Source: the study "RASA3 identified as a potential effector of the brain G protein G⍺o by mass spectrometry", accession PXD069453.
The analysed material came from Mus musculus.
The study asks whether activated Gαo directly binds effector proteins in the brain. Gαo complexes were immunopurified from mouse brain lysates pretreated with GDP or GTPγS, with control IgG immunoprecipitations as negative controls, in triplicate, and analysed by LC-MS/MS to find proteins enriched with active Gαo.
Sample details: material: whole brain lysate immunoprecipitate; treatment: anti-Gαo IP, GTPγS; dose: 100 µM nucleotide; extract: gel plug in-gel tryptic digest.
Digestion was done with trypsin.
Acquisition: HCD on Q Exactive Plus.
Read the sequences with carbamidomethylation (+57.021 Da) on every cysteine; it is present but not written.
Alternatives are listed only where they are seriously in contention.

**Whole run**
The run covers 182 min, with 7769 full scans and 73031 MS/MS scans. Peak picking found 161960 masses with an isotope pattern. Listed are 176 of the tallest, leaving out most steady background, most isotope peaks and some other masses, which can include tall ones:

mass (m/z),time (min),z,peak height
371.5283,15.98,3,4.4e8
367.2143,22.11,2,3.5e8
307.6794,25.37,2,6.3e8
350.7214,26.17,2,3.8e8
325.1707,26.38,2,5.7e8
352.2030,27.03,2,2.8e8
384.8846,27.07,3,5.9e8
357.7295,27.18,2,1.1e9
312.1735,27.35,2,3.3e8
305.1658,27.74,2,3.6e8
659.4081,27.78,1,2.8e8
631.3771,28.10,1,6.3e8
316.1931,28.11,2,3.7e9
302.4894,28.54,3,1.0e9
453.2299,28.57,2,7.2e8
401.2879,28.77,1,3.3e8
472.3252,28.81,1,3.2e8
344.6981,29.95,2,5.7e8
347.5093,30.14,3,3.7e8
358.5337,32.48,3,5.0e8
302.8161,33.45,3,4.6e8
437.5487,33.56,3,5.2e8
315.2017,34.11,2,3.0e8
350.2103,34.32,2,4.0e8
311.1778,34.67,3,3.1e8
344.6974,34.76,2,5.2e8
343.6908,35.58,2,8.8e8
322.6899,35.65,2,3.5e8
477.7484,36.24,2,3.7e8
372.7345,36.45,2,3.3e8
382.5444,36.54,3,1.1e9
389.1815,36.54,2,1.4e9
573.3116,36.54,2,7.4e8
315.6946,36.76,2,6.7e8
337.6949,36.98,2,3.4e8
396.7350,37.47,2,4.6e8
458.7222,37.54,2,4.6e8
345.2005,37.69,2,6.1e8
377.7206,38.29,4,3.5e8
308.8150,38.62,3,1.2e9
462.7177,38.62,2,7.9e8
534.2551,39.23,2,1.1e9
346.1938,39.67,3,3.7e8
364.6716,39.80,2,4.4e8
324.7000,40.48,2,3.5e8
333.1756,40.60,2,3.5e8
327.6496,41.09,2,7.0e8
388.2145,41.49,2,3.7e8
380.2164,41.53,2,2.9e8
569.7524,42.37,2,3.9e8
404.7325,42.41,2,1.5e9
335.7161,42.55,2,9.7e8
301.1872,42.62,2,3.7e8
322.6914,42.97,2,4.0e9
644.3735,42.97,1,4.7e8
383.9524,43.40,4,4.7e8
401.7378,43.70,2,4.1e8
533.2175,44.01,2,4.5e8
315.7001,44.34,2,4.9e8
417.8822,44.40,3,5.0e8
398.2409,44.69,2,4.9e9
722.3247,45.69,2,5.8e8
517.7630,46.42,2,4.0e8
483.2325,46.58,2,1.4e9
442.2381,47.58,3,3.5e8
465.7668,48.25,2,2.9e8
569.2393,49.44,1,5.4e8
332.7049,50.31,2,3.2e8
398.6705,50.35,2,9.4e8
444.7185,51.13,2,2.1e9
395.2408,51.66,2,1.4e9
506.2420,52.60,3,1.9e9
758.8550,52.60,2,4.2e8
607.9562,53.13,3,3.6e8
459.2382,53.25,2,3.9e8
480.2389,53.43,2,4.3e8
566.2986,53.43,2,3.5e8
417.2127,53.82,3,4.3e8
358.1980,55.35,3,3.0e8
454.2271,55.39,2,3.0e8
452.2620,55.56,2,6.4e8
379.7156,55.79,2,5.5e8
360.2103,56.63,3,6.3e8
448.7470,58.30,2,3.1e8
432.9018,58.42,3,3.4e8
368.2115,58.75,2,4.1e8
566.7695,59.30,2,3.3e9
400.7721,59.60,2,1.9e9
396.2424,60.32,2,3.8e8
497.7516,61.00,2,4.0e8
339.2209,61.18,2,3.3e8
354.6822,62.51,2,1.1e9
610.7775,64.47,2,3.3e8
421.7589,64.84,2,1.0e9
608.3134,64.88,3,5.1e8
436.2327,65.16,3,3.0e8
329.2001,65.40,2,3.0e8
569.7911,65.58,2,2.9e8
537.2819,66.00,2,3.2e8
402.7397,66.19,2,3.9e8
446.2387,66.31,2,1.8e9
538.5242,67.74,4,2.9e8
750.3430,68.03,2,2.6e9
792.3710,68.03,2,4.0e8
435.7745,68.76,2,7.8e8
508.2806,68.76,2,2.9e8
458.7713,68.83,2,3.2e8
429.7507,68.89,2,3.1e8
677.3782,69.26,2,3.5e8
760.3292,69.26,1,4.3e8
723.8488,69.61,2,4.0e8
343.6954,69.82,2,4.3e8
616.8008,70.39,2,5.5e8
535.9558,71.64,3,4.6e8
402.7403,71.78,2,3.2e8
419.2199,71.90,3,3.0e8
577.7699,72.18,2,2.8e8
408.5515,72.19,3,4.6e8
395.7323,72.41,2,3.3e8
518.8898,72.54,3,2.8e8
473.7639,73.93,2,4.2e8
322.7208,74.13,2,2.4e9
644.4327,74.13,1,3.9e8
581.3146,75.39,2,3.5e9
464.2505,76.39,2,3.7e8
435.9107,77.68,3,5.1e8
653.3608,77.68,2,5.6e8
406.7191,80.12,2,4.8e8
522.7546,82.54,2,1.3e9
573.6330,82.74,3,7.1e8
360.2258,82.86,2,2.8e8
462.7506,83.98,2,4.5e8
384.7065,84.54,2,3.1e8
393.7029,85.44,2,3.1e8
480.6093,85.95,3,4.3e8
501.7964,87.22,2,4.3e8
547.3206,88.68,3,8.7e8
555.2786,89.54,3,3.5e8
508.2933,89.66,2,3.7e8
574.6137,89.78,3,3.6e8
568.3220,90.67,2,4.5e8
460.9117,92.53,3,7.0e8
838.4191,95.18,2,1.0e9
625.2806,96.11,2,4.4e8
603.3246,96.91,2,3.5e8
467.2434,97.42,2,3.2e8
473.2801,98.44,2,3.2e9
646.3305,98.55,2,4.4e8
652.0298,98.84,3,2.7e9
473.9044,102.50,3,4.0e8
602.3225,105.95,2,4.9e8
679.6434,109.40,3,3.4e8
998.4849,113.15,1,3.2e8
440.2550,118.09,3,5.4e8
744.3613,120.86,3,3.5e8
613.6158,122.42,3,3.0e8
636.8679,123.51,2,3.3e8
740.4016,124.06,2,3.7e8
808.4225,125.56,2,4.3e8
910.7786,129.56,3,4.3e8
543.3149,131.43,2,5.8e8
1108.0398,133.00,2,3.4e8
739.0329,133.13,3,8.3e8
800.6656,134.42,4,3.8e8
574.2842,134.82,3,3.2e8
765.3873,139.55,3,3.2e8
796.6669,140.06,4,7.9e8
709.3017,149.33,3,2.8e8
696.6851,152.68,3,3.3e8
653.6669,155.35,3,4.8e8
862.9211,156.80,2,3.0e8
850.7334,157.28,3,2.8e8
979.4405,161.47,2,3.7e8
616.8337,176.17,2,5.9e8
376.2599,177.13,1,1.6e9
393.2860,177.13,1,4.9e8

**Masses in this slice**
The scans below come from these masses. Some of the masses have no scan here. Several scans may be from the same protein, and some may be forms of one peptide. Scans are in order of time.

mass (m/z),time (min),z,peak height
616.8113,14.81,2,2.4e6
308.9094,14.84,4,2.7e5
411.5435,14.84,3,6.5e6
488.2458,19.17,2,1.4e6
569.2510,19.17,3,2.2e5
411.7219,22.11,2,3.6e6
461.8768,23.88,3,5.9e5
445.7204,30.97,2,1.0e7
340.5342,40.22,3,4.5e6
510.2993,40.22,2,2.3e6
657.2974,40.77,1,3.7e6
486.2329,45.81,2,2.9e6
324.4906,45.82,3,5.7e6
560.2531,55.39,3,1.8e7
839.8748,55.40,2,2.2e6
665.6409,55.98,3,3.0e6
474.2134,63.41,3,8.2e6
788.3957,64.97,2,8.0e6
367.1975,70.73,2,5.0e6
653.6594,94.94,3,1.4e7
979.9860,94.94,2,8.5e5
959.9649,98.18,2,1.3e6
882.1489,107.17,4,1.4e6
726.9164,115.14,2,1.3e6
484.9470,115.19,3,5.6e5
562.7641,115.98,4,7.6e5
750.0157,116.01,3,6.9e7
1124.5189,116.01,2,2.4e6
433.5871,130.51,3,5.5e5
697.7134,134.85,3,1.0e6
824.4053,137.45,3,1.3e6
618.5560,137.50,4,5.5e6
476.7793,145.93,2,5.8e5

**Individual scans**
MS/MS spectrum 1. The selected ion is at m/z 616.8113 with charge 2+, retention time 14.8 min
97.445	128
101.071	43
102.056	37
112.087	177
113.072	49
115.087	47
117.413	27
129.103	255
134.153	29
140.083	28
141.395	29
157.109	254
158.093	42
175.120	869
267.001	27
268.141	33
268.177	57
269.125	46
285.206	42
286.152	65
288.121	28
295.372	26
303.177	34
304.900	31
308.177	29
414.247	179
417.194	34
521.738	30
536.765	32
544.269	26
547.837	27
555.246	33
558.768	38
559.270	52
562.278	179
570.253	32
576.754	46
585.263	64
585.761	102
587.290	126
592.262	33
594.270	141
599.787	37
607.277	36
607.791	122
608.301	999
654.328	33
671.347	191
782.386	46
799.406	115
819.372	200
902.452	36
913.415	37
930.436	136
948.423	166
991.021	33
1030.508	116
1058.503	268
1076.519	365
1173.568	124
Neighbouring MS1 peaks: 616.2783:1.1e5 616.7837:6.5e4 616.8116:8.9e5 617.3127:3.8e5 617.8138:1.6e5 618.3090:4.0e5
Candidates, best first:
1. RKEQEQMQR (almost certain)
From: Neurabin-1 (Ppp1r9a, H3BJD6)
Annotation: 175.120: y(1) | 303.177: y(2) | 562.278: y(4) | 819.372: y(6) | 948.423: y(7) | 1076.519: y(8) | 285.206: b(2) | 414.247: b(3) | 671.347: b(5) | 799.406: b(6) | 930.436: b(7) | 1058.503: b(8) | 157.109: y(1)-H2O | 158.093: y(1)-NH3 | 286.152: y(2)-NH3 | 417.194: y(3)-NH3 | 544.269: y(4)-H2O | 268.177: b(2)-NH3 | 654.328: b(5)-NH3 | 782.386: b(6)-NH3 | 913.415: b(7)-NH3 | 902.452: a(7) | 1030.508: a(8) | 608.301: parent-NH3 2+ | 101.071: immonium Q | 102.056: immonium E | 112.087: immonium R-NH3

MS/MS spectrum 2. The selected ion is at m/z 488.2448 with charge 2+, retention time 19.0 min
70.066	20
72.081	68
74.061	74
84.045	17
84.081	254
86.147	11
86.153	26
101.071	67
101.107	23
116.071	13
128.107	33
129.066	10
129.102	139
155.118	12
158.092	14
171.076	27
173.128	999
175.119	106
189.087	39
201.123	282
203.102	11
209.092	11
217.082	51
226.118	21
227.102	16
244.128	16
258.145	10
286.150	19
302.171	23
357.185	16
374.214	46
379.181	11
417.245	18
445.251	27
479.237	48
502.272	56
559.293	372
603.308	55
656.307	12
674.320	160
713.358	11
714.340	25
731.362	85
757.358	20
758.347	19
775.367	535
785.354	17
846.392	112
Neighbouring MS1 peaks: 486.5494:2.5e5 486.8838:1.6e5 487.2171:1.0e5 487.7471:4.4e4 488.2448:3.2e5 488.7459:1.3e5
Candidates, best first:
1. TVTDGGAAQR (almost certain)
From: Neurabin-1 (Ppp1r9a, H3BJD6)
Annotation: 175.119: y(1) | 374.214: y(3) | 445.251: y(4) | 502.272: y(5) | 559.293: y(6) | 674.320: y(7) | 775.367: y(8) | 201.123: b(2) | 302.171: b(3) | 158.092: y(1)-NH3 | 286.150: y(2)-NH3 | 357.185: y(3)-NH3 | 656.307: y(7)-H2O | 757.358: y(8)-H2O | 758.347: y(8)-NH3 | 379.181: y(8)-H2O 2+ | 74.061: a(1) | 173.128: a(2) | 479.237: parent-H2O 2+ | 129.066: GA internal | 189.087: TD-CO internal | 217.082: TD internal | 72.081: immonium V | 84.045: immonium Q-NH3 | 101.071: immonium Q

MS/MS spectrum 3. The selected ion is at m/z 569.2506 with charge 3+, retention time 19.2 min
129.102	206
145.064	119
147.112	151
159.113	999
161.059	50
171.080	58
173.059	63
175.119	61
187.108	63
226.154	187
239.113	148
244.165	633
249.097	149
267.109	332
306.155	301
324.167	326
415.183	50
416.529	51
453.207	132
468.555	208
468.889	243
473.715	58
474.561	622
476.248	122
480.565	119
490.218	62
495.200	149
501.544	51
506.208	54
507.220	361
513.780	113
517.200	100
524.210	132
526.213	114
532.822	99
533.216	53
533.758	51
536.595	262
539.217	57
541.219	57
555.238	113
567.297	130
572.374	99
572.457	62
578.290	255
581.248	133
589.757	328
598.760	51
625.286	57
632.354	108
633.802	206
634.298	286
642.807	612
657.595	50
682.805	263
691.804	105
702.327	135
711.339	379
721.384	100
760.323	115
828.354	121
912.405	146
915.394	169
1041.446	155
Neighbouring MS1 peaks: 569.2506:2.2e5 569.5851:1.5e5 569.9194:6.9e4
Candidates, best first:
1. SVHESGQNHRYS[Phospho]PK (almost certain)
From: Neurabin-1 (Ppp1r9a, H3BJD6)
Annotation: 147.112: y(1) | 244.165: y(2) | 555.238: y(8) 2+ | 691.804: y(11) 2+ | 760.323: y(12) 2+ | 507.220: y(12) 3+ | 187.108: b(2) | 324.167: b(3) | 453.207: b(4) | 129.102: y(1)-H2O | 226.154: y(2)-H2O | 476.248: y(4)-H3PO4 | 632.354: y(5)-H3PO4 | 578.290: y(10)-H3PO4 2+ | 642.807: y(11)-H3PO4 2+ | 711.339: y(12)-H3PO4 2+ | 306.155: b(3)-H2O | 682.805: b(12)-H3PO4 2+ | 159.113: a(2) | 536.595: parent-H3PO4 3+ | 239.113: HE-CO internal | 249.097: HE-H2O internal | 267.109: HE internal

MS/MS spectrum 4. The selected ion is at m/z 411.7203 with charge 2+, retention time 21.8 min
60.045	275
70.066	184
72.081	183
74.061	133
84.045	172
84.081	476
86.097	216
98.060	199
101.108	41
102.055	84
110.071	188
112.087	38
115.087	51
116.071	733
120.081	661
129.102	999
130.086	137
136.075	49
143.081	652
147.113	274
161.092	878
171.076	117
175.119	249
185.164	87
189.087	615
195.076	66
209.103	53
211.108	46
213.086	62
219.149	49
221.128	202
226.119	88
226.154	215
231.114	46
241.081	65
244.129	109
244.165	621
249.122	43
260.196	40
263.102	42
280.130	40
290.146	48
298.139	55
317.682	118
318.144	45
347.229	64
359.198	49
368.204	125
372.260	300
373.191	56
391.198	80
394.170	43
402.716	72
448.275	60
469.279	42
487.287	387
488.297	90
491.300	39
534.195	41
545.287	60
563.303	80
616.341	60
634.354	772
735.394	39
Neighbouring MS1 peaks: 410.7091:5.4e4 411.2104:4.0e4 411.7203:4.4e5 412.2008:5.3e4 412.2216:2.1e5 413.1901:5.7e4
Candidates, best first:
1. STFDKPK (almost certain)
From: Neurabin-1 (Ppp1r9a, H3BJD6)
Annotation: 147.113: y(1) | 244.165: y(2) | 372.260: y(3) | 487.287: y(4) | 634.354: y(5) | 317.682: y(5) 2+ | 368.204: y(6) 2+ | 189.087: b(2) | 129.102: y(1)-H2O | 130.086: y(1)-NH3 | 226.154: y(2)-H2O | 469.279: y(4)-H2O | 616.341: y(5)-H2O | 359.198: y(6)-H2O 2+ | 171.076: b(2)-H2O | 318.144: b(3)-H2O | 60.045: a(1) | 161.092: a(2) | 402.716: parent-H2O 2+ | 221.128: TF-CO internal | 231.114: TF-H2O internal | 244.129: DK internal | 249.122: TF internal | 263.102: FD internal | 391.198: FDK internal | 70.066: immonium P | 74.061: immonium T | 84.081: immonium K-NH3 | 101.108: immonium K | 120.081: immonium F

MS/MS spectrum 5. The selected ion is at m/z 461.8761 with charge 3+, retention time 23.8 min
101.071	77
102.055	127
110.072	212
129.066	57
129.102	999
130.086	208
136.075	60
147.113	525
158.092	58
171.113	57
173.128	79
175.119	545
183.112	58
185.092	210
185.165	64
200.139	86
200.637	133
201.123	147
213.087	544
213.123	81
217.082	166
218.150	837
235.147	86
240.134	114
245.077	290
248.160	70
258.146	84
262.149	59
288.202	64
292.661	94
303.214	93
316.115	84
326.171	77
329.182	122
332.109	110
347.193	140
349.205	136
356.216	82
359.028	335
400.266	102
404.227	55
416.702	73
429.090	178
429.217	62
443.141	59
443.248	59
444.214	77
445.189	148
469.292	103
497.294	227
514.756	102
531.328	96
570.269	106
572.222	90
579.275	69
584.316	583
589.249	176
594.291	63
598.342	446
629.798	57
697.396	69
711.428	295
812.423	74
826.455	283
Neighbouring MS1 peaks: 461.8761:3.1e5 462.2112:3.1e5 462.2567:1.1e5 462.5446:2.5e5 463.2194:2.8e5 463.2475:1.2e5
Candidates, best first:
1. KETDDIDS[Phospho]PKR (almost certain)
From: LIM and calponin homology domains-containing protein 1 (Limch1, Q3UH68)
Annotation: 175.119: y(1) | 303.214: y(2) | 400.266: y(3) | 200.637: y(3) 2+ | 258.146: b(2) | 589.249: b(5) | 158.092: y(1)-NH3 | 469.292: y(4)-H3PO4 | 235.147: y(4)-H3PO4 2+ | 584.316: y(5)-H3PO4 | 292.661: y(5)-H3PO4 2+ | 697.396: y(6)-H3PO4 | 349.205: y(6)-H3PO4 2+ | 812.423: y(7)-H3PO4 | 514.756: y(9)-H3PO4 2+ | 579.275: y(10)-H3PO4 2+ | 240.134: b(2)-H2O | 572.222: b(5)-NH3 | 429.217: parent-H3PO4 3+ | 332.109: TDD internal | 102.055: immonium E

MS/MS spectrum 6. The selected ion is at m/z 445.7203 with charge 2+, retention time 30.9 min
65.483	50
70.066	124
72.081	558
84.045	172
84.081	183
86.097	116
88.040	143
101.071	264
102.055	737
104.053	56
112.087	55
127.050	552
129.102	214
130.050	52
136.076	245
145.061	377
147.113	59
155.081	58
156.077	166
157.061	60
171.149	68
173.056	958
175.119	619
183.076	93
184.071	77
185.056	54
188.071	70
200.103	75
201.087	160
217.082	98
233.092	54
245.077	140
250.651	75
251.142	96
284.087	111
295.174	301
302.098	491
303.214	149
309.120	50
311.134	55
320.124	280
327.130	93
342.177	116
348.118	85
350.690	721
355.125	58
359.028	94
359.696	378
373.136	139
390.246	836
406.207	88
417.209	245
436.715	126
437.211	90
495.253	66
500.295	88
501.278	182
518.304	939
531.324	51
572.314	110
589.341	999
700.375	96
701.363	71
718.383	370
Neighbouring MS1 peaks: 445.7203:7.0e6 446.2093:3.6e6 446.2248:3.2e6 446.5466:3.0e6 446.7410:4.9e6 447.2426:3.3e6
Candidates, best first:
1. EDGARSQK (highly likely)
From: Uncharacterized protein (Ccbe1, Q9D3Z4)
Annotation: 147.113: y(1) | 518.304: y(4) | 589.341: y(5) | 295.174: y(5) 2+ | 245.077: b(2) | 302.098: b(3) | 373.136: b(4) | 129.102: y(1)-H2O | 500.295: y(4)-H2O | 501.278: y(4)-NH3 | 250.651: y(4)-H2O 2+ | 251.142: y(4)-NH3 2+ | 572.314: y(5)-NH3 | 284.087: b(3)-H2O | 355.125: b(4)-H2O | 102.055: a(1) | 217.082: a(2) | 436.715: parent-H2O 2+ | 437.211: parent-NH3 2+ | 84.045: immonium E-H2O | 84.081: immonium K-NH3 | 88.040: immonium D | 101.071: immonium Q | 112.087: immonium R-NH3

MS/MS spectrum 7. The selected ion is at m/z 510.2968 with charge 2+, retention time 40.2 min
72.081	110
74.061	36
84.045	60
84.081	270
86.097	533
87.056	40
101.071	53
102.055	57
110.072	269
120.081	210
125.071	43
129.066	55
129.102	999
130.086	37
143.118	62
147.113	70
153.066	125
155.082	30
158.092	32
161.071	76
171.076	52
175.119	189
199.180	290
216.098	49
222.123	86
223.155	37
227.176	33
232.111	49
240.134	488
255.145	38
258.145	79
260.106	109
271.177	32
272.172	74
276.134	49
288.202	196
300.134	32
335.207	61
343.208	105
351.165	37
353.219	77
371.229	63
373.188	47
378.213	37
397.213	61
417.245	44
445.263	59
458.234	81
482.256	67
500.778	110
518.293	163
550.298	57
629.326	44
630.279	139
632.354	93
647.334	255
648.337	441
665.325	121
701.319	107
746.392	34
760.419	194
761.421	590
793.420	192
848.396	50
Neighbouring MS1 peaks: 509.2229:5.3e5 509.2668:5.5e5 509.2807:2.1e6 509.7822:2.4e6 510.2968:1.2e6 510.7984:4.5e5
Candidates, best first:
1. LIKDFQQK (highly likely)
From: Neurabin-1 (Ppp1r9a, H3BJD6)
Annotation: 147.113: y(1) | 550.298: y(4) | 665.325: y(5) | 793.420: y(6) | 397.213: y(6) 2+ | 227.176: b(2) | 129.102: y(1)-H2O | 130.086: y(1)-NH3 | 258.145: y(2)-NH3 | 199.180: a(2) | 84.045: immonium Q-NH3 | 84.081: immonium K-NH3 | 86.097: immonium L/I | 101.071: immonium Q | 120.081: immonium F

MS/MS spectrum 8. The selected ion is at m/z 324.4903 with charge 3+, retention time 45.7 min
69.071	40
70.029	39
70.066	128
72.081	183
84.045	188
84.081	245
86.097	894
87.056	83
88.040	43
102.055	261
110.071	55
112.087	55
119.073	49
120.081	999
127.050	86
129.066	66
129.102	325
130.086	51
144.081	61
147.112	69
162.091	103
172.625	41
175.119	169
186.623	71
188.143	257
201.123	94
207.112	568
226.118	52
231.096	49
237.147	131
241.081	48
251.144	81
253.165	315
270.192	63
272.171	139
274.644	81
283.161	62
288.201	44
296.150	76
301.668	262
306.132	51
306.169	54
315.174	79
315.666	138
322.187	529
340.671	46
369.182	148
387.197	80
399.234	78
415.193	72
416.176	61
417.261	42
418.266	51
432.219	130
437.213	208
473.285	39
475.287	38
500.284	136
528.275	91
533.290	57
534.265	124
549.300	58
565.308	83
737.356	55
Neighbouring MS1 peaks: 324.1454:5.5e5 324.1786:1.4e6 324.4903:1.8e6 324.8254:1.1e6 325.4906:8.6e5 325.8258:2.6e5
Candidates, best first:
1. SFGDKDFR (almost certain)
From: LIM and calponin homology domains-containing protein 1 (Limch1, Q3UH68)
Annotation: 175.119: y(1) | 322.187: y(2) | 437.213: y(3) | 565.308: y(4) | 283.161: y(4) 2+ | 340.671: y(5) 2+ | 737.356: y(6) | 369.182: y(6) 2+ | 274.644: y(4)-NH3 2+ | 207.112: a(2) | 416.176: GDKD internal | 84.081: immonium K-NH3 | 88.040: immonium D | 112.087: immonium R-NH3 | 120.081: immonium F

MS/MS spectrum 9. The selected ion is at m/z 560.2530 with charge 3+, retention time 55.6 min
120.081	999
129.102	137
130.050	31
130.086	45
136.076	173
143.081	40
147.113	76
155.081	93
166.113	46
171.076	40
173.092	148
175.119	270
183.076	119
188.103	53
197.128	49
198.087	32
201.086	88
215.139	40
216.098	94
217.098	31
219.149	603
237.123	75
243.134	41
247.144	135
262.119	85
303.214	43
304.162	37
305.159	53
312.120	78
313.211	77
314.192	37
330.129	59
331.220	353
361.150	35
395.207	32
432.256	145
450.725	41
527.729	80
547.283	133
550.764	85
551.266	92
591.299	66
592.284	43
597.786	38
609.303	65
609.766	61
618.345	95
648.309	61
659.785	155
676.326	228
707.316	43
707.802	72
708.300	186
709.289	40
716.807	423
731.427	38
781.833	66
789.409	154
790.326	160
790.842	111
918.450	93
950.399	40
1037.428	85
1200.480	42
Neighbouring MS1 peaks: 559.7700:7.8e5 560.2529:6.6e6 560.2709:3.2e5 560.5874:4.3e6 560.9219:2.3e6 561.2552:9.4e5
Candidates, best first:
1. VFNTYSNEDYDRR (almost certain)
From: Neurabin-1 (Ppp1r9a, H3BJD6)
Annotation: 175.119: y(1) | 331.220: y(2) | 166.113: y(2) 2+ | 609.303: y(4) | 305.159: y(4) 2+ | 527.729: y(8) 2+ | 659.785: y(10) 2+ | 716.807: y(11) 2+ | 247.144: b(2) | 313.211: y(2)-H2O | 314.192: y(2)-NH3 | 591.299: y(4)-H2O | 592.284: y(4)-NH3 | 707.316: y(5)-NH3 | 950.399: y(7)-NH3 | 1037.428: y(8)-NH3 | 1200.480: y(9)-NH3 | 707.802: y(11)-H2O 2+ | 708.300: y(11)-NH3 2+ | 781.833: y(12)-NH3 2+ | 219.149: a(2) | 188.103: NT-CO internal | 198.087: NT-H2O internal | 216.098: NT internal | 262.119: FN internal | 120.081: immonium F | 136.076: immonium Y

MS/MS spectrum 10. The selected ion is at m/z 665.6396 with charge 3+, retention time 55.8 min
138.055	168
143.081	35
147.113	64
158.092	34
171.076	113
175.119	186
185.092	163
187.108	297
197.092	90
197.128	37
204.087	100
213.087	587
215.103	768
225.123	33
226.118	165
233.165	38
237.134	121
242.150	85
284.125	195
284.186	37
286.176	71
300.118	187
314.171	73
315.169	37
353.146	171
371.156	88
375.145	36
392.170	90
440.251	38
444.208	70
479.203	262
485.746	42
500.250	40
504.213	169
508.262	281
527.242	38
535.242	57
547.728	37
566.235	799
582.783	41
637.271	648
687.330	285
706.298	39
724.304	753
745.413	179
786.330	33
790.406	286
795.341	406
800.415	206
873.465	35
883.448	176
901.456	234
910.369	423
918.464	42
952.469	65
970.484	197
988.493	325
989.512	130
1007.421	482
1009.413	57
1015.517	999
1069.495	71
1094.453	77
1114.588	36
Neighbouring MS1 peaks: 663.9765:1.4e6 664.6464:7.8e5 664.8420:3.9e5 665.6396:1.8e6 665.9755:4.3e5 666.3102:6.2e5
Candidates, best first:
1. KDLTGGDLTSPDASASSCGR (almost certain)
From: Neurabin-1 (Ppp1r9a, H3BJD6)
Annotation: 175.119: y(1) | 392.170: y(3) | 479.203: y(4) | 566.235: y(5) | 637.271: y(6) | 724.304: y(7) | 795.341: y(8) | 910.369: y(9) | 1007.421: y(10) | 504.213: y(10) 2+ | 1094.453: y(11) | 547.728: y(11) 2+ | 687.330: b(7) | 800.415: b(8) | 901.456: b(9) | 988.493: b(10) | 158.092: y(1)-NH3 | 375.145: y(3)-NH3 | 706.298: y(7)-H2O | 226.118: b(2)-H2O | 440.251: b(4)-H2O | 883.448: b(9)-H2O | 970.484: b(10)-H2O | 485.746: b(10)-H2O 2+ | 873.465: a(9) | 185.092: SP internal | 213.087: PD internal | 284.125: PDA internal | 300.118: SPD internal | 371.156: SPDA internal

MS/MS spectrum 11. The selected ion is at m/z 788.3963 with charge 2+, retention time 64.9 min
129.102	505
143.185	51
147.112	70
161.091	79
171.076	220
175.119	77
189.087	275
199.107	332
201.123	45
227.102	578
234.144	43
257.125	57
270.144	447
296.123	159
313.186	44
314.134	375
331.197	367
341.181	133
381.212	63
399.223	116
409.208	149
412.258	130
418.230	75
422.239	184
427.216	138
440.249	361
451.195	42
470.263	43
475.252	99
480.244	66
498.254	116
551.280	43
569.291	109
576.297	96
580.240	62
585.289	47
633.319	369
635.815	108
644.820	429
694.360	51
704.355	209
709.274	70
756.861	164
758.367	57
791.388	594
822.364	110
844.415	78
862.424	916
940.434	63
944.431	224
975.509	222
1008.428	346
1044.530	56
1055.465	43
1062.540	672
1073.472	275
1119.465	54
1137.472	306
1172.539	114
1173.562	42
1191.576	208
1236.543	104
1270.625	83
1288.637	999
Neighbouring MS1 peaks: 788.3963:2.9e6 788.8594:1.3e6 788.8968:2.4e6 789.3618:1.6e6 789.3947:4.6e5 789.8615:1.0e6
Candidates, best first:
1. TSVPESIASAGTGSPSK (almost certain)
From: LIM and calponin homology domains-containing protein 1 (Limch1, Q3UH68)
Annotation: 147.112: y(1) | 234.144: y(2) | 331.197: y(3) | 418.230: y(4) | 475.252: y(5) | 576.297: y(6) | 633.319: y(7) | 704.355: y(8) | 791.388: y(9) | 862.424: y(10) | 975.509: y(11) | 1062.540: y(12) | 1191.576: y(13) | 1288.637: y(14) | 644.820: y(14) 2+ | 694.360: y(15) 2+ | 189.087: b(2) | 129.102: y(1)-H2O | 313.186: y(3)-H2O | 844.415: y(10)-H2O | 1044.530: y(12)-H2O | 1173.562: y(13)-H2O | 1270.625: y(14)-H2O | 635.815: y(14)-H2O 2+ | 171.076: b(2)-H2O | 270.144: b(3)-H2O | 161.091: a(2) | 199.107: PE-CO internal | 201.123: SI internal | 227.102: PE internal | 296.123: PES-H2O internal | 314.134: PES internal | 427.216: PESI internal | 498.254: PESIA internal | 585.289: PESIAS internal

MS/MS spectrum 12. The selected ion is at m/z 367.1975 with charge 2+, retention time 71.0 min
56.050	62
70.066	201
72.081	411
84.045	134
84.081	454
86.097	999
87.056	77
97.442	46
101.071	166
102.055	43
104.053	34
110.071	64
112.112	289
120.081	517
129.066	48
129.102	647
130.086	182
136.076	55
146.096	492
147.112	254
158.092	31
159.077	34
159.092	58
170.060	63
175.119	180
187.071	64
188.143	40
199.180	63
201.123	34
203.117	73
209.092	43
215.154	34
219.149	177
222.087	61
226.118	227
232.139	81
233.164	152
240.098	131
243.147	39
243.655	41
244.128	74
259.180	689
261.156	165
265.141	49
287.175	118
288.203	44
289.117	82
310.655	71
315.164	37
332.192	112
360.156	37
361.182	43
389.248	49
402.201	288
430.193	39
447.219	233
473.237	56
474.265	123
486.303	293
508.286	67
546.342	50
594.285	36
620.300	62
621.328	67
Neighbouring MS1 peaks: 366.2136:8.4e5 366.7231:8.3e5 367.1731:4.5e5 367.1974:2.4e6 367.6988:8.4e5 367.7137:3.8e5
Candidates, best first:
1. SINSANK (more likely than not)
From: Low-density lipoprotein receptor-related protein 4 (Lrp4, Q8VI56), if the peptide is right
Annotation: 147.112: y(1) | 261.156: y(2) | 332.192: y(3) | 201.123: b(2) | 315.164: b(3) | 402.201: b(4) | 473.237: b(5) | 129.102: y(1)-H2O | 130.086: y(1)-NH3 | 244.128: y(2)-NH3 | 84.081: immonium K-NH3 | 86.097: immonium L/I | 87.056: immonium N

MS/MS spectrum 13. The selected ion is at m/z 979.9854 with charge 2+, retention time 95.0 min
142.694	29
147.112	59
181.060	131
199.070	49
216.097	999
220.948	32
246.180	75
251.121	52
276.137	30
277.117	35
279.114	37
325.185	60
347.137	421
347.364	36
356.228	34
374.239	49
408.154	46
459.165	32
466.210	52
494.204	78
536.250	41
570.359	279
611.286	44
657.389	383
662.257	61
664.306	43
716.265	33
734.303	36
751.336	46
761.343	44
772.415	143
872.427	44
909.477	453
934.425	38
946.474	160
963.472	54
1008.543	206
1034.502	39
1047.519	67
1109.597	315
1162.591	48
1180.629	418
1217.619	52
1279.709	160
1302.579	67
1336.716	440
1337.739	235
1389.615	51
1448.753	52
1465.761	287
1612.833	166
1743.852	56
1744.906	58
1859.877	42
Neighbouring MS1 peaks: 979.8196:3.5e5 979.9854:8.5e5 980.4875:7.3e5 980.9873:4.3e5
Candidates, best first:
1. SQMFEGVATVHDSPVQVK (almost certain)
From: LIM and calponin homology domains-containing protein 1 (Limch1, Q3UH68)
Annotation: 147.112: y(1) | 246.180: y(2) | 374.239: y(3) | 570.359: y(5) | 657.389: y(6) | 772.415: y(7) | 909.477: y(8) | 1008.543: y(9) | 1109.597: y(10) | 1180.629: y(11) | 1279.709: y(12) | 1336.716: y(13) | 1465.761: y(14) | 1612.833: y(15) | 1743.852: y(16) | 872.427: y(16) 2+ | 216.097: b(2) | 347.137: b(3) | 494.204: b(4) | 1302.579: b(12) | 1389.615: b(13) | 356.228: y(3)-H2O | 199.070: b(2)-NH3 | 662.257: b(6)-H2O | 466.210: a(4) | 251.121: MF-CO internal | 277.117: FE internal | 279.114: MF internal | 325.185: PVQ internal | 408.154: MFE internal

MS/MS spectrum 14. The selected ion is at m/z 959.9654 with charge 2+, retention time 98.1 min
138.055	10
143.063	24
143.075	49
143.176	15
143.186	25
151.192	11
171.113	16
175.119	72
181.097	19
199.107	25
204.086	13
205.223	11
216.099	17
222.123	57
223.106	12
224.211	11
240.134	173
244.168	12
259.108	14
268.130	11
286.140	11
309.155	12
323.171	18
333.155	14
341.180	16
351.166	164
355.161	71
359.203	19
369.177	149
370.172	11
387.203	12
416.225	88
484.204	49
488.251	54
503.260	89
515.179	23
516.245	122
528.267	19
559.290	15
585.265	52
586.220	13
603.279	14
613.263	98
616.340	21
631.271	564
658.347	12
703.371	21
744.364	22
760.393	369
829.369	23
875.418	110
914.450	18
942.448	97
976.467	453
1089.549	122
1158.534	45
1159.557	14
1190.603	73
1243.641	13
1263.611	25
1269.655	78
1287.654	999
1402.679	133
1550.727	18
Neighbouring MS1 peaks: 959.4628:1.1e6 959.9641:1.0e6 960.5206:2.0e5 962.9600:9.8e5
Candidates, best first: no reliable match

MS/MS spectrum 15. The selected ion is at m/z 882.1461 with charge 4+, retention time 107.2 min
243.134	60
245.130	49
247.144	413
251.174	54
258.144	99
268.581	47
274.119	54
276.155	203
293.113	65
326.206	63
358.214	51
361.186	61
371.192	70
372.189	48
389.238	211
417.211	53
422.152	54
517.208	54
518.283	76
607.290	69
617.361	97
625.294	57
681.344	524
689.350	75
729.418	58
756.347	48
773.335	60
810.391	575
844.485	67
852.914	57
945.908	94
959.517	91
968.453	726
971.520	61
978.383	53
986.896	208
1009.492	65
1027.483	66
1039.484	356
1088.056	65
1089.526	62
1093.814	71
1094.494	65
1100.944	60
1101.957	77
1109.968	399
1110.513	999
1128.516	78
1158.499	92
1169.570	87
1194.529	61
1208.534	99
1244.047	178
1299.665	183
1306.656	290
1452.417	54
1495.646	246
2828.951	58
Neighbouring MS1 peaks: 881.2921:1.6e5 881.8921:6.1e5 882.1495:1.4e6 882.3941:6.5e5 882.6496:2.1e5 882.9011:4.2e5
Candidates, best first:
1. VFNTYSNEDYDRRN[Deamidated]DDVDPVAASAEYELEK (about even)
2. VFNTYSNEDYDRRNDDVDPVAASAEYELEK via the M+1 peak (less likely)
3. VFNTYSN[Deamidated]EDYDRRNDDVDPVAASAEYELEK (less likely)
From: Neurabin-1 (Ppp1r9a, H3BJD6), if the peptide is right
Annotation for the first candidate: 276.155: y(2) | 389.238: y(3) | 518.283: y(4) | 681.344: y(5) | 810.391: y(6) | 968.453: y(8) | 1039.484: y(9) | 1110.513: y(10) | 1306.656: y(12) | 1089.526: y(19) 2+ | 1093.814: y(28) 3+ | 247.144: b(2) | 361.186: b(3) | 625.294: b(5) | 945.908: b(15) 2+ | 1208.534: b(20) 2+ | 1244.047: b(21) 2+ | 258.144: y(2)-H2O | 607.290: b(5)-H2O | 1101.957: b(18)-NH3 2+ | 1495.646: b(26)-H2O 2+ | 243.134: EL internal | 293.113: EY internal | 422.152: EYE internal

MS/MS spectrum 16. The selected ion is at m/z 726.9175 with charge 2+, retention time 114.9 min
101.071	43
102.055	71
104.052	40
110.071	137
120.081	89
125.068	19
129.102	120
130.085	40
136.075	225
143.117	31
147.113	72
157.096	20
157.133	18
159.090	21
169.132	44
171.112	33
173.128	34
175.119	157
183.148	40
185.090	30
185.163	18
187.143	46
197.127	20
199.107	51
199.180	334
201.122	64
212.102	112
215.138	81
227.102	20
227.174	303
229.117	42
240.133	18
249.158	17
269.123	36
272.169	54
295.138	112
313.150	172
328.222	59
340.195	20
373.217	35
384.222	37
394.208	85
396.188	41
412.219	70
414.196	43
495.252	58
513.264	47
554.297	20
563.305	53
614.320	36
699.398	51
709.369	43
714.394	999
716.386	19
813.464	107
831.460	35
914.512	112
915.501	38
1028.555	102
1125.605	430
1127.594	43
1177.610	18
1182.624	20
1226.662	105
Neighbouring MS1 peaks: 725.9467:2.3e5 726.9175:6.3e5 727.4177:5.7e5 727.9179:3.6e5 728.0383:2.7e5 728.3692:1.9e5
Candidates, best first:
1. IITPNTVPMLTPR (almost certain)
From: LIM and calponin homology domains-containing protein 1 (Limch1, Q3UH68)
Annotation: 175.119: y(1) | 272.169: y(2) | 373.217: y(3) | 714.394: y(6) | 813.464: y(7) | 914.512: y(8) | 1028.555: y(9) | 1125.605: y(10) | 563.305: y(10) 2+ | 1226.662: y(11) | 227.174: b(2) | 328.222: b(3) | 554.297: y(10)-H2O 2+ | 199.180: a(2) | 169.132: VP-CO internal | 171.112: TP-CO internal | 173.128: TV-CO internal | 187.143: IT-CO internal | 197.127: VP internal | 199.107: TP internal | 201.122: TV internal | 212.102: PN internal | 215.138: IT internal | 295.138: TPN-H2O internal | 313.150: TPN internal | 412.219: PNTV internal | 414.196: TPNT internal | 104.052: immonium M

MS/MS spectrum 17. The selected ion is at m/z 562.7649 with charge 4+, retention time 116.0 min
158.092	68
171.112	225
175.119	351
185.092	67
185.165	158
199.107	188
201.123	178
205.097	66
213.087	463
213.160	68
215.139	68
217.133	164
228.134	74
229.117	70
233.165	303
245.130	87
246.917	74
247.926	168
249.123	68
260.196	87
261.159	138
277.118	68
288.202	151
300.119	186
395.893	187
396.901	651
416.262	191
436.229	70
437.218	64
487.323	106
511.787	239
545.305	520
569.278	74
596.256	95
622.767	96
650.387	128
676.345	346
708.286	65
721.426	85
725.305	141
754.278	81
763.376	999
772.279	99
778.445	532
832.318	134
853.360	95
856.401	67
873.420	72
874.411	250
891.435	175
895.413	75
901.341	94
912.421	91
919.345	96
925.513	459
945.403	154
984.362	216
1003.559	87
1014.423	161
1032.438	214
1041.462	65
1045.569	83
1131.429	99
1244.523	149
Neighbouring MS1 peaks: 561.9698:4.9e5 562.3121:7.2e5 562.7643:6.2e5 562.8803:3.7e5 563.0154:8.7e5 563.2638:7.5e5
Candidates, best first:
1. IFCCHGGLSPDLQSMEQIR (almost certain)
From: Serine/threonine-protein phosphatase PP1-alpha catalytic subunit (Ppp1ca, P62137) (or a close relative)
Annotation: 175.119: y(1) | 288.202: y(2) | 416.262: y(3) | 545.305: y(4) | 676.345: y(5) | 763.376: y(6) | 891.435: y(7) | 261.159: b(2) | 832.318: b(7) | 945.403: b(8) | 1032.438: b(9) | 1244.523: b(11) | 622.767: b(11) 2+ | 158.092: y(1)-NH3 | 873.420: y(7)-H2O | 874.411: y(7)-NH3 | 437.218: y(7)-H2O 2+ | 1014.423: b(9)-H2O | 233.165: a(2) | 171.112: GL internal | 185.092: SP internal | 201.123: LS internal | 213.087: PD internal | 228.134: GGL internal | 229.117: DL internal | 300.119: SPD internal

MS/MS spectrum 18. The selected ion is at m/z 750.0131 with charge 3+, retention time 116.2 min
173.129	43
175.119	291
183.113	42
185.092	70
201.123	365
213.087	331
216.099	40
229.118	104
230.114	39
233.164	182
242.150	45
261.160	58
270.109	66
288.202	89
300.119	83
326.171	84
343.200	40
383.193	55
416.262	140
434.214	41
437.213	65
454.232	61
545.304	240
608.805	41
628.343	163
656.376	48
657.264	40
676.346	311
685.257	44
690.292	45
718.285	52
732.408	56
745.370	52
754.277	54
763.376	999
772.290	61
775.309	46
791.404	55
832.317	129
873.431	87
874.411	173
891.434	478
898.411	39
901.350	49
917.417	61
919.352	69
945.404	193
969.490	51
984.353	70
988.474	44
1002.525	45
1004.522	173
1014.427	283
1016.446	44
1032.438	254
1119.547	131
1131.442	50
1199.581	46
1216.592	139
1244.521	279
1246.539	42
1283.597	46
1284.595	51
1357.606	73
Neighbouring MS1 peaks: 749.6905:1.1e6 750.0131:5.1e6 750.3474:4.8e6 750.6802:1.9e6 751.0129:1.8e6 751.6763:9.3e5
Same neutral mass as scan 17, at another charge and at about the same time. Shared peaks include scan 17's b(11), y(1), y(2), y(3), y(4), y(5), y(6) and y(7).
Candidates, best first:
1. IFCCHGGLSPDLQSMEQIR (almost certain)
From: Serine/threonine-protein phosphatase PP1-alpha catalytic subunit (Ppp1ca, P62137) (or a close relative)
Annotation: 175.119: y(1) | 288.202: y(2) | 416.262: y(3) | 545.304: y(4) | 676.346: y(5) | 763.376: y(6) | 891.434: y(7) | 1004.522: y(8) | 1119.547: y(9) | 1216.592: y(10) | 608.805: y(10) 2+ | 261.160: b(2) | 718.285: b(5) | 775.309: b(6) | 832.317: b(7) | 945.404: b(8) | 1032.438: b(9) | 1244.521: b(11) | 1357.606: b(12) | 745.370: y(6)-H2O | 873.431: y(7)-H2O | 874.411: y(7)-NH3 | 437.213: y(7)-H2O 2+ | 1199.581: y(10)-NH3 | 1014.427: b(9)-H2O | 233.164: a(2) | 917.417: a(8) | 173.129: LS-CO internal | 183.113: LS-H2O internal | 185.092: SP internal | 201.123: LS internal | 213.087: PD internal | 216.099: QS internal | 229.118: DL internal | 242.150: LQ internal | 300.119: SPD internal | 326.171: PDL internal | 454.232: PDLQ internal

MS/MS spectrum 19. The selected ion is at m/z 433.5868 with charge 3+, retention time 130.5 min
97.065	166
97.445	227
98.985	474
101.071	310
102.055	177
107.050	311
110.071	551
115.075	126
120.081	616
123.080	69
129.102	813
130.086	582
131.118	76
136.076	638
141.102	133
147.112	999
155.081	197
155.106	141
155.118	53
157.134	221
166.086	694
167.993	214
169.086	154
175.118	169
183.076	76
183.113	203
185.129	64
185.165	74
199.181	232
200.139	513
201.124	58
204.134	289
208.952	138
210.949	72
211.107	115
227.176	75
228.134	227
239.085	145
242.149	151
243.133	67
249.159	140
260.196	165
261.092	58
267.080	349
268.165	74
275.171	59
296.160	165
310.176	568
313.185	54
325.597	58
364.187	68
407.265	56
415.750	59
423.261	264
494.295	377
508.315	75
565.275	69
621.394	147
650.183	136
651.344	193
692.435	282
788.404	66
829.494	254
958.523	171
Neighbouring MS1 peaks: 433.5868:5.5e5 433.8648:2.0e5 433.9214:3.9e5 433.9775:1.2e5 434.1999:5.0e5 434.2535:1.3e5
Candidates, best first:
1. INIEHALTFLK (almost certain)
From: Nesprin-2 (Syne2, Q6ZWQ0)
Annotation: 147.112: y(1) | 260.196: y(2) | 407.265: y(3) | 204.134: y(3) 2+ | 508.315: y(4) | 621.394: y(5) | 692.435: y(6) | 829.494: y(7) | 958.523: y(8) | 228.134: b(2) | 129.102: y(1)-H2O | 130.086: y(1)-NH3 | 211.107: b(2)-NH3 | 200.139: a(2) | 102.055: immonium E | 110.071: immonium H | 120.081: immonium F

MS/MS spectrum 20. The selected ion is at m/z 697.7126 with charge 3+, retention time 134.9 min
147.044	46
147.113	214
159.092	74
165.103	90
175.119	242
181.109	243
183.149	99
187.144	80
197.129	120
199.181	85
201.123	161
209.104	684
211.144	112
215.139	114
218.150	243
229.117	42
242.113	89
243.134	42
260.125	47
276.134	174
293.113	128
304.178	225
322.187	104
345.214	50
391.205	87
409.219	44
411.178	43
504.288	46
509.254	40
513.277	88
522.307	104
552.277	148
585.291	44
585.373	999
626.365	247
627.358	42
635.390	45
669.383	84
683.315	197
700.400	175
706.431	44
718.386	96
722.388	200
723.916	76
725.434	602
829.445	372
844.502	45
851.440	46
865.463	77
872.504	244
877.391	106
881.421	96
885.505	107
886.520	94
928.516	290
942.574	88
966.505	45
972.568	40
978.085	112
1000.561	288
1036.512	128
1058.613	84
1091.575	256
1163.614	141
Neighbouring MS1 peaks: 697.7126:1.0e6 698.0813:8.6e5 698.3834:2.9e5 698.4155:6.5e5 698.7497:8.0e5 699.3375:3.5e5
Candidates, best first:
1. IRQDLVFQYVEDPTIVR (almost certain)
From: Plexin-A4 (Plxna4, Q80UG2)
Annotation: 175.119: y(1) | 585.373: y(5) | 700.400: y(6) | 829.445: y(7) | 928.516: y(8) | 1091.575: y(9) | 513.277: b(4) | 626.365: b(5) | 725.434: b(6) | 872.504: b(7) | 1000.561: b(8) | 1163.614: b(9) | 844.502: a(7) | 972.568: a(8) | 187.144: TI-CO internal | 197.129: TI-H2O internal | 201.123: DL-CO internal | 215.139: TI internal | 229.117: DL internal | 276.134: FQ internal
Probable co-eluting peptide: HALSLIATARPPAFITTIAK (3+, m/z 698.08): 147.113: y(1) | 209.104: b(2) | 218.150: y(2) | 322.187: b(3) | 409.219: b(4) | 522.307: b(5) | 635.390: b(6) | 706.431: b(7)

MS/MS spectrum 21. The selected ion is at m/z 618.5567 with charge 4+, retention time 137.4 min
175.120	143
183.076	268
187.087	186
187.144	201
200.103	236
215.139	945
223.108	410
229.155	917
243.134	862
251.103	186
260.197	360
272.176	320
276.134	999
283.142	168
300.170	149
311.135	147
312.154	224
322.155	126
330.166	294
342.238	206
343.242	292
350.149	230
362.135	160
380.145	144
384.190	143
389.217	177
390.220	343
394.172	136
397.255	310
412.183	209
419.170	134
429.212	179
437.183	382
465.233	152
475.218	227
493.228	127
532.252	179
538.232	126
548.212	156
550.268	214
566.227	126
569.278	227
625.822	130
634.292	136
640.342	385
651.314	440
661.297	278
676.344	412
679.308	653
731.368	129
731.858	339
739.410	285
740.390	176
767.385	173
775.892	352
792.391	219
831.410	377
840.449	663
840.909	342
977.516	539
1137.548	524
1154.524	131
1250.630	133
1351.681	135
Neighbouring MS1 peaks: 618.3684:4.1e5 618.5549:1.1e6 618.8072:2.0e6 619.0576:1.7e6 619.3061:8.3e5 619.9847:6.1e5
Candidates, best first:
1. LESYWIEAQTLCHTVNEHLK (almost certain)
From: Neurabin-1 (Ppp1r9a, H3BJD6)
Annotation: 260.197: y(2) | 397.255: y(3) | 640.342: y(5) | 739.410: y(6) | 977.516: y(8) | 1137.548: y(9) | 569.278: y(9) 2+ | 1250.630: y(10) | 625.822: y(10) 2+ | 1351.681: y(11) | 676.344: y(11) 2+ | 775.892: y(13) 2+ | 243.134: b(2) | 330.166: b(3) | 493.228: b(4) | 679.308: b(5) | 792.391: b(6) | 731.368: y(12)-H2O 2+ | 731.858: y(12)-NH3 2+ | 767.385: y(13)-NH3 2+ | 831.410: y(14)-H2O 2+ | 312.154: b(3)-H2O | 475.218: b(4)-H2O | 661.297: b(5)-H2O | 215.139: a(2) | 465.233: a(4) | 651.314: a(5) | 200.103: AQ internal | 223.108: SY-CO internal | 251.103: SY internal | 272.176: WI-CO internal | 300.170: WI internal | 322.155: YW-CO internal | 350.149: YW internal | 362.135: ESY-H2O internal | 380.145: ESY internal | 419.170: SYW-H2O internal | 429.212: WIE internal | 437.183: SYW internal | 550.268: SYWI internal | 566.227: ESYW internal

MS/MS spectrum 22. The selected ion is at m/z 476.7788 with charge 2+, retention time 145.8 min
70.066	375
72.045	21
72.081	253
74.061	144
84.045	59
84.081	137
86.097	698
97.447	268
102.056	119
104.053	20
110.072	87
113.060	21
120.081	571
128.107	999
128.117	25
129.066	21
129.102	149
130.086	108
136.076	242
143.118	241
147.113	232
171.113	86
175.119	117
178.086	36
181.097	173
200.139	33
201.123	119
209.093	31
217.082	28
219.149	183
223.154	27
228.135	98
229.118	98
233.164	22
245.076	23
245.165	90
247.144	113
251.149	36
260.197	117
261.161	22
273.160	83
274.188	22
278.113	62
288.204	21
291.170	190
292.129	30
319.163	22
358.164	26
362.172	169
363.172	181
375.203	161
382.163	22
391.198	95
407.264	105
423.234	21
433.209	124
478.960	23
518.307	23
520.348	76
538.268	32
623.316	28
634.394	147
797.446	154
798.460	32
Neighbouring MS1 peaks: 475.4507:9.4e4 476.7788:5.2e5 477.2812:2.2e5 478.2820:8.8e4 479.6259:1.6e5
Candidates, best first:
1. [Acetyl]-LYNLFLK (highly likely)
From: Succinate--CoA ligase [ADP-forming] subunit beta, mitochondrial (Sucla2, Q9Z2I9)
Annotation: 147.113: y(1) | 260.197: y(2) | 407.264: y(3) | 520.348: y(4) | 634.394: y(5) | 797.446: y(6) | 319.163: b(2) | 433.209: b(3) | 129.102: y(1)-H2O | 130.086: y(1)-NH3 | 128.107: a(1) | 291.170: a(2) | 200.139: NL-CO internal | 228.135: NL internal | 233.164: LF-CO internal | 261.161: LF internal | 278.113: YN internal | 375.203: NLF internal | 391.198: YNL internal | 538.268: YNLF internal | 84.081: immonium K-NH3 | 86.097: immonium L/I | 120.081: immonium F | 136.076: immonium Y

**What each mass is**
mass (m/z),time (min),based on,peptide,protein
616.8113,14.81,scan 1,RKEQEQMQR,Ppp1r9a
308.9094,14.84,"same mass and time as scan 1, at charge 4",RKEQEQMQR,Ppp1r9a
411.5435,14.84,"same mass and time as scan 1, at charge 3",RKEQEQMQR,Ppp1r9a
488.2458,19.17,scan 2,TVTDGGAAQR,Ppp1r9a
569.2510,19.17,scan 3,SVHESGQNHRYS[Phospho]PK,Ppp1r9a
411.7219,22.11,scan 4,STFDKPK,Ppp1r9a
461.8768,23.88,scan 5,KETDDIDS[Phospho]PKR,Limch1
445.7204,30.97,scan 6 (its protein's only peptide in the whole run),EDGARSQK,Ccbe1 (rests on one peptide)
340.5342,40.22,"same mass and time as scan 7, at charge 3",LIKDFQQK,Ppp1r9a
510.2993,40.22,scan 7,LIKDFQQK,Ppp1r9a
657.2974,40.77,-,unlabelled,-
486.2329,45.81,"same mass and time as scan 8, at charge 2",SFGDKDFR,Limch1
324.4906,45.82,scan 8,SFGDKDFR,Limch1
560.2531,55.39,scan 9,VFNTYSNEDYDRR,Ppp1r9a
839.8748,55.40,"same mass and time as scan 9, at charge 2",VFNTYSNEDYDRR,Ppp1r9a
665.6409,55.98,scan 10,KDLTGGDLTSPDASASSCGR,Ppp1r9a
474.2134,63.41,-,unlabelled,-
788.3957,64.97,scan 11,TSVPESIASAGTGSPSK,Limch1
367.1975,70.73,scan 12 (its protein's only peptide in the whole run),SINSANK (uncertain),"Lrp4, if the peptide is right (rests on one peptide)"
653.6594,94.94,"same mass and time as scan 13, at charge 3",SQMFEGVATVHDSPVQVK,Limch1
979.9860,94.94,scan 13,SQMFEGVATVHDSPVQVK,Limch1
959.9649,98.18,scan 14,unlabelled,-
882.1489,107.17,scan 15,VFNTYSNEDYDRRN[Deamidated]DDVDPVAASAEYELEK (only a guess),"Ppp1r9a, if the peptide is right"
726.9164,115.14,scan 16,IITPNTVPMLTPR,Limch1
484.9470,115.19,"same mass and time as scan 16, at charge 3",IITPNTVPMLTPR,Limch1
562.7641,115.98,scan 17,IFCCHGGLSPDLQSMEQIR,Ppp1ca (or a close relative)
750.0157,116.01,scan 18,IFCCHGGLSPDLQSMEQIR,Ppp1ca (or a close relative)
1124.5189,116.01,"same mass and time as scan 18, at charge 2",IFCCHGGLSPDLQSMEQIR,Ppp1ca (or a close relative)
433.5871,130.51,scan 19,INIEHALTFLK,Syne2
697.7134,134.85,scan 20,IRQDLVFQYVEDPTIVR,Plxna4
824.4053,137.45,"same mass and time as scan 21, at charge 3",LESYWIEAQTLCHTVNEHLK,Ppp1r9a
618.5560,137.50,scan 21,LESYWIEAQTLCHTVNEHLK,Ppp1r9a
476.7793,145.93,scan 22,[Acetyl]-LYNLFLK,Sucla2

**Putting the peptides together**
- Scans 1, 2, 3, 4, 7, 9, 10 and 21: 8 peptides of Neurabin-1 (Ppp1r9a, H3BJD6). These scans cover residues 32-38, 149-162, 363-382, 467-479, 539-548, 733-752, 771-778 and 1269-1277 of its 1292 residues. Scan 15 may belong here too.
- Scans 5, 8, 11, 13 and 16: 5 peptides of LIM and calponin homology domains-containing protein 1 (Limch1, Q3UH68). These scans cover residues 38-45, 162-172, 510-539 and 591-608 of its 1057 residues.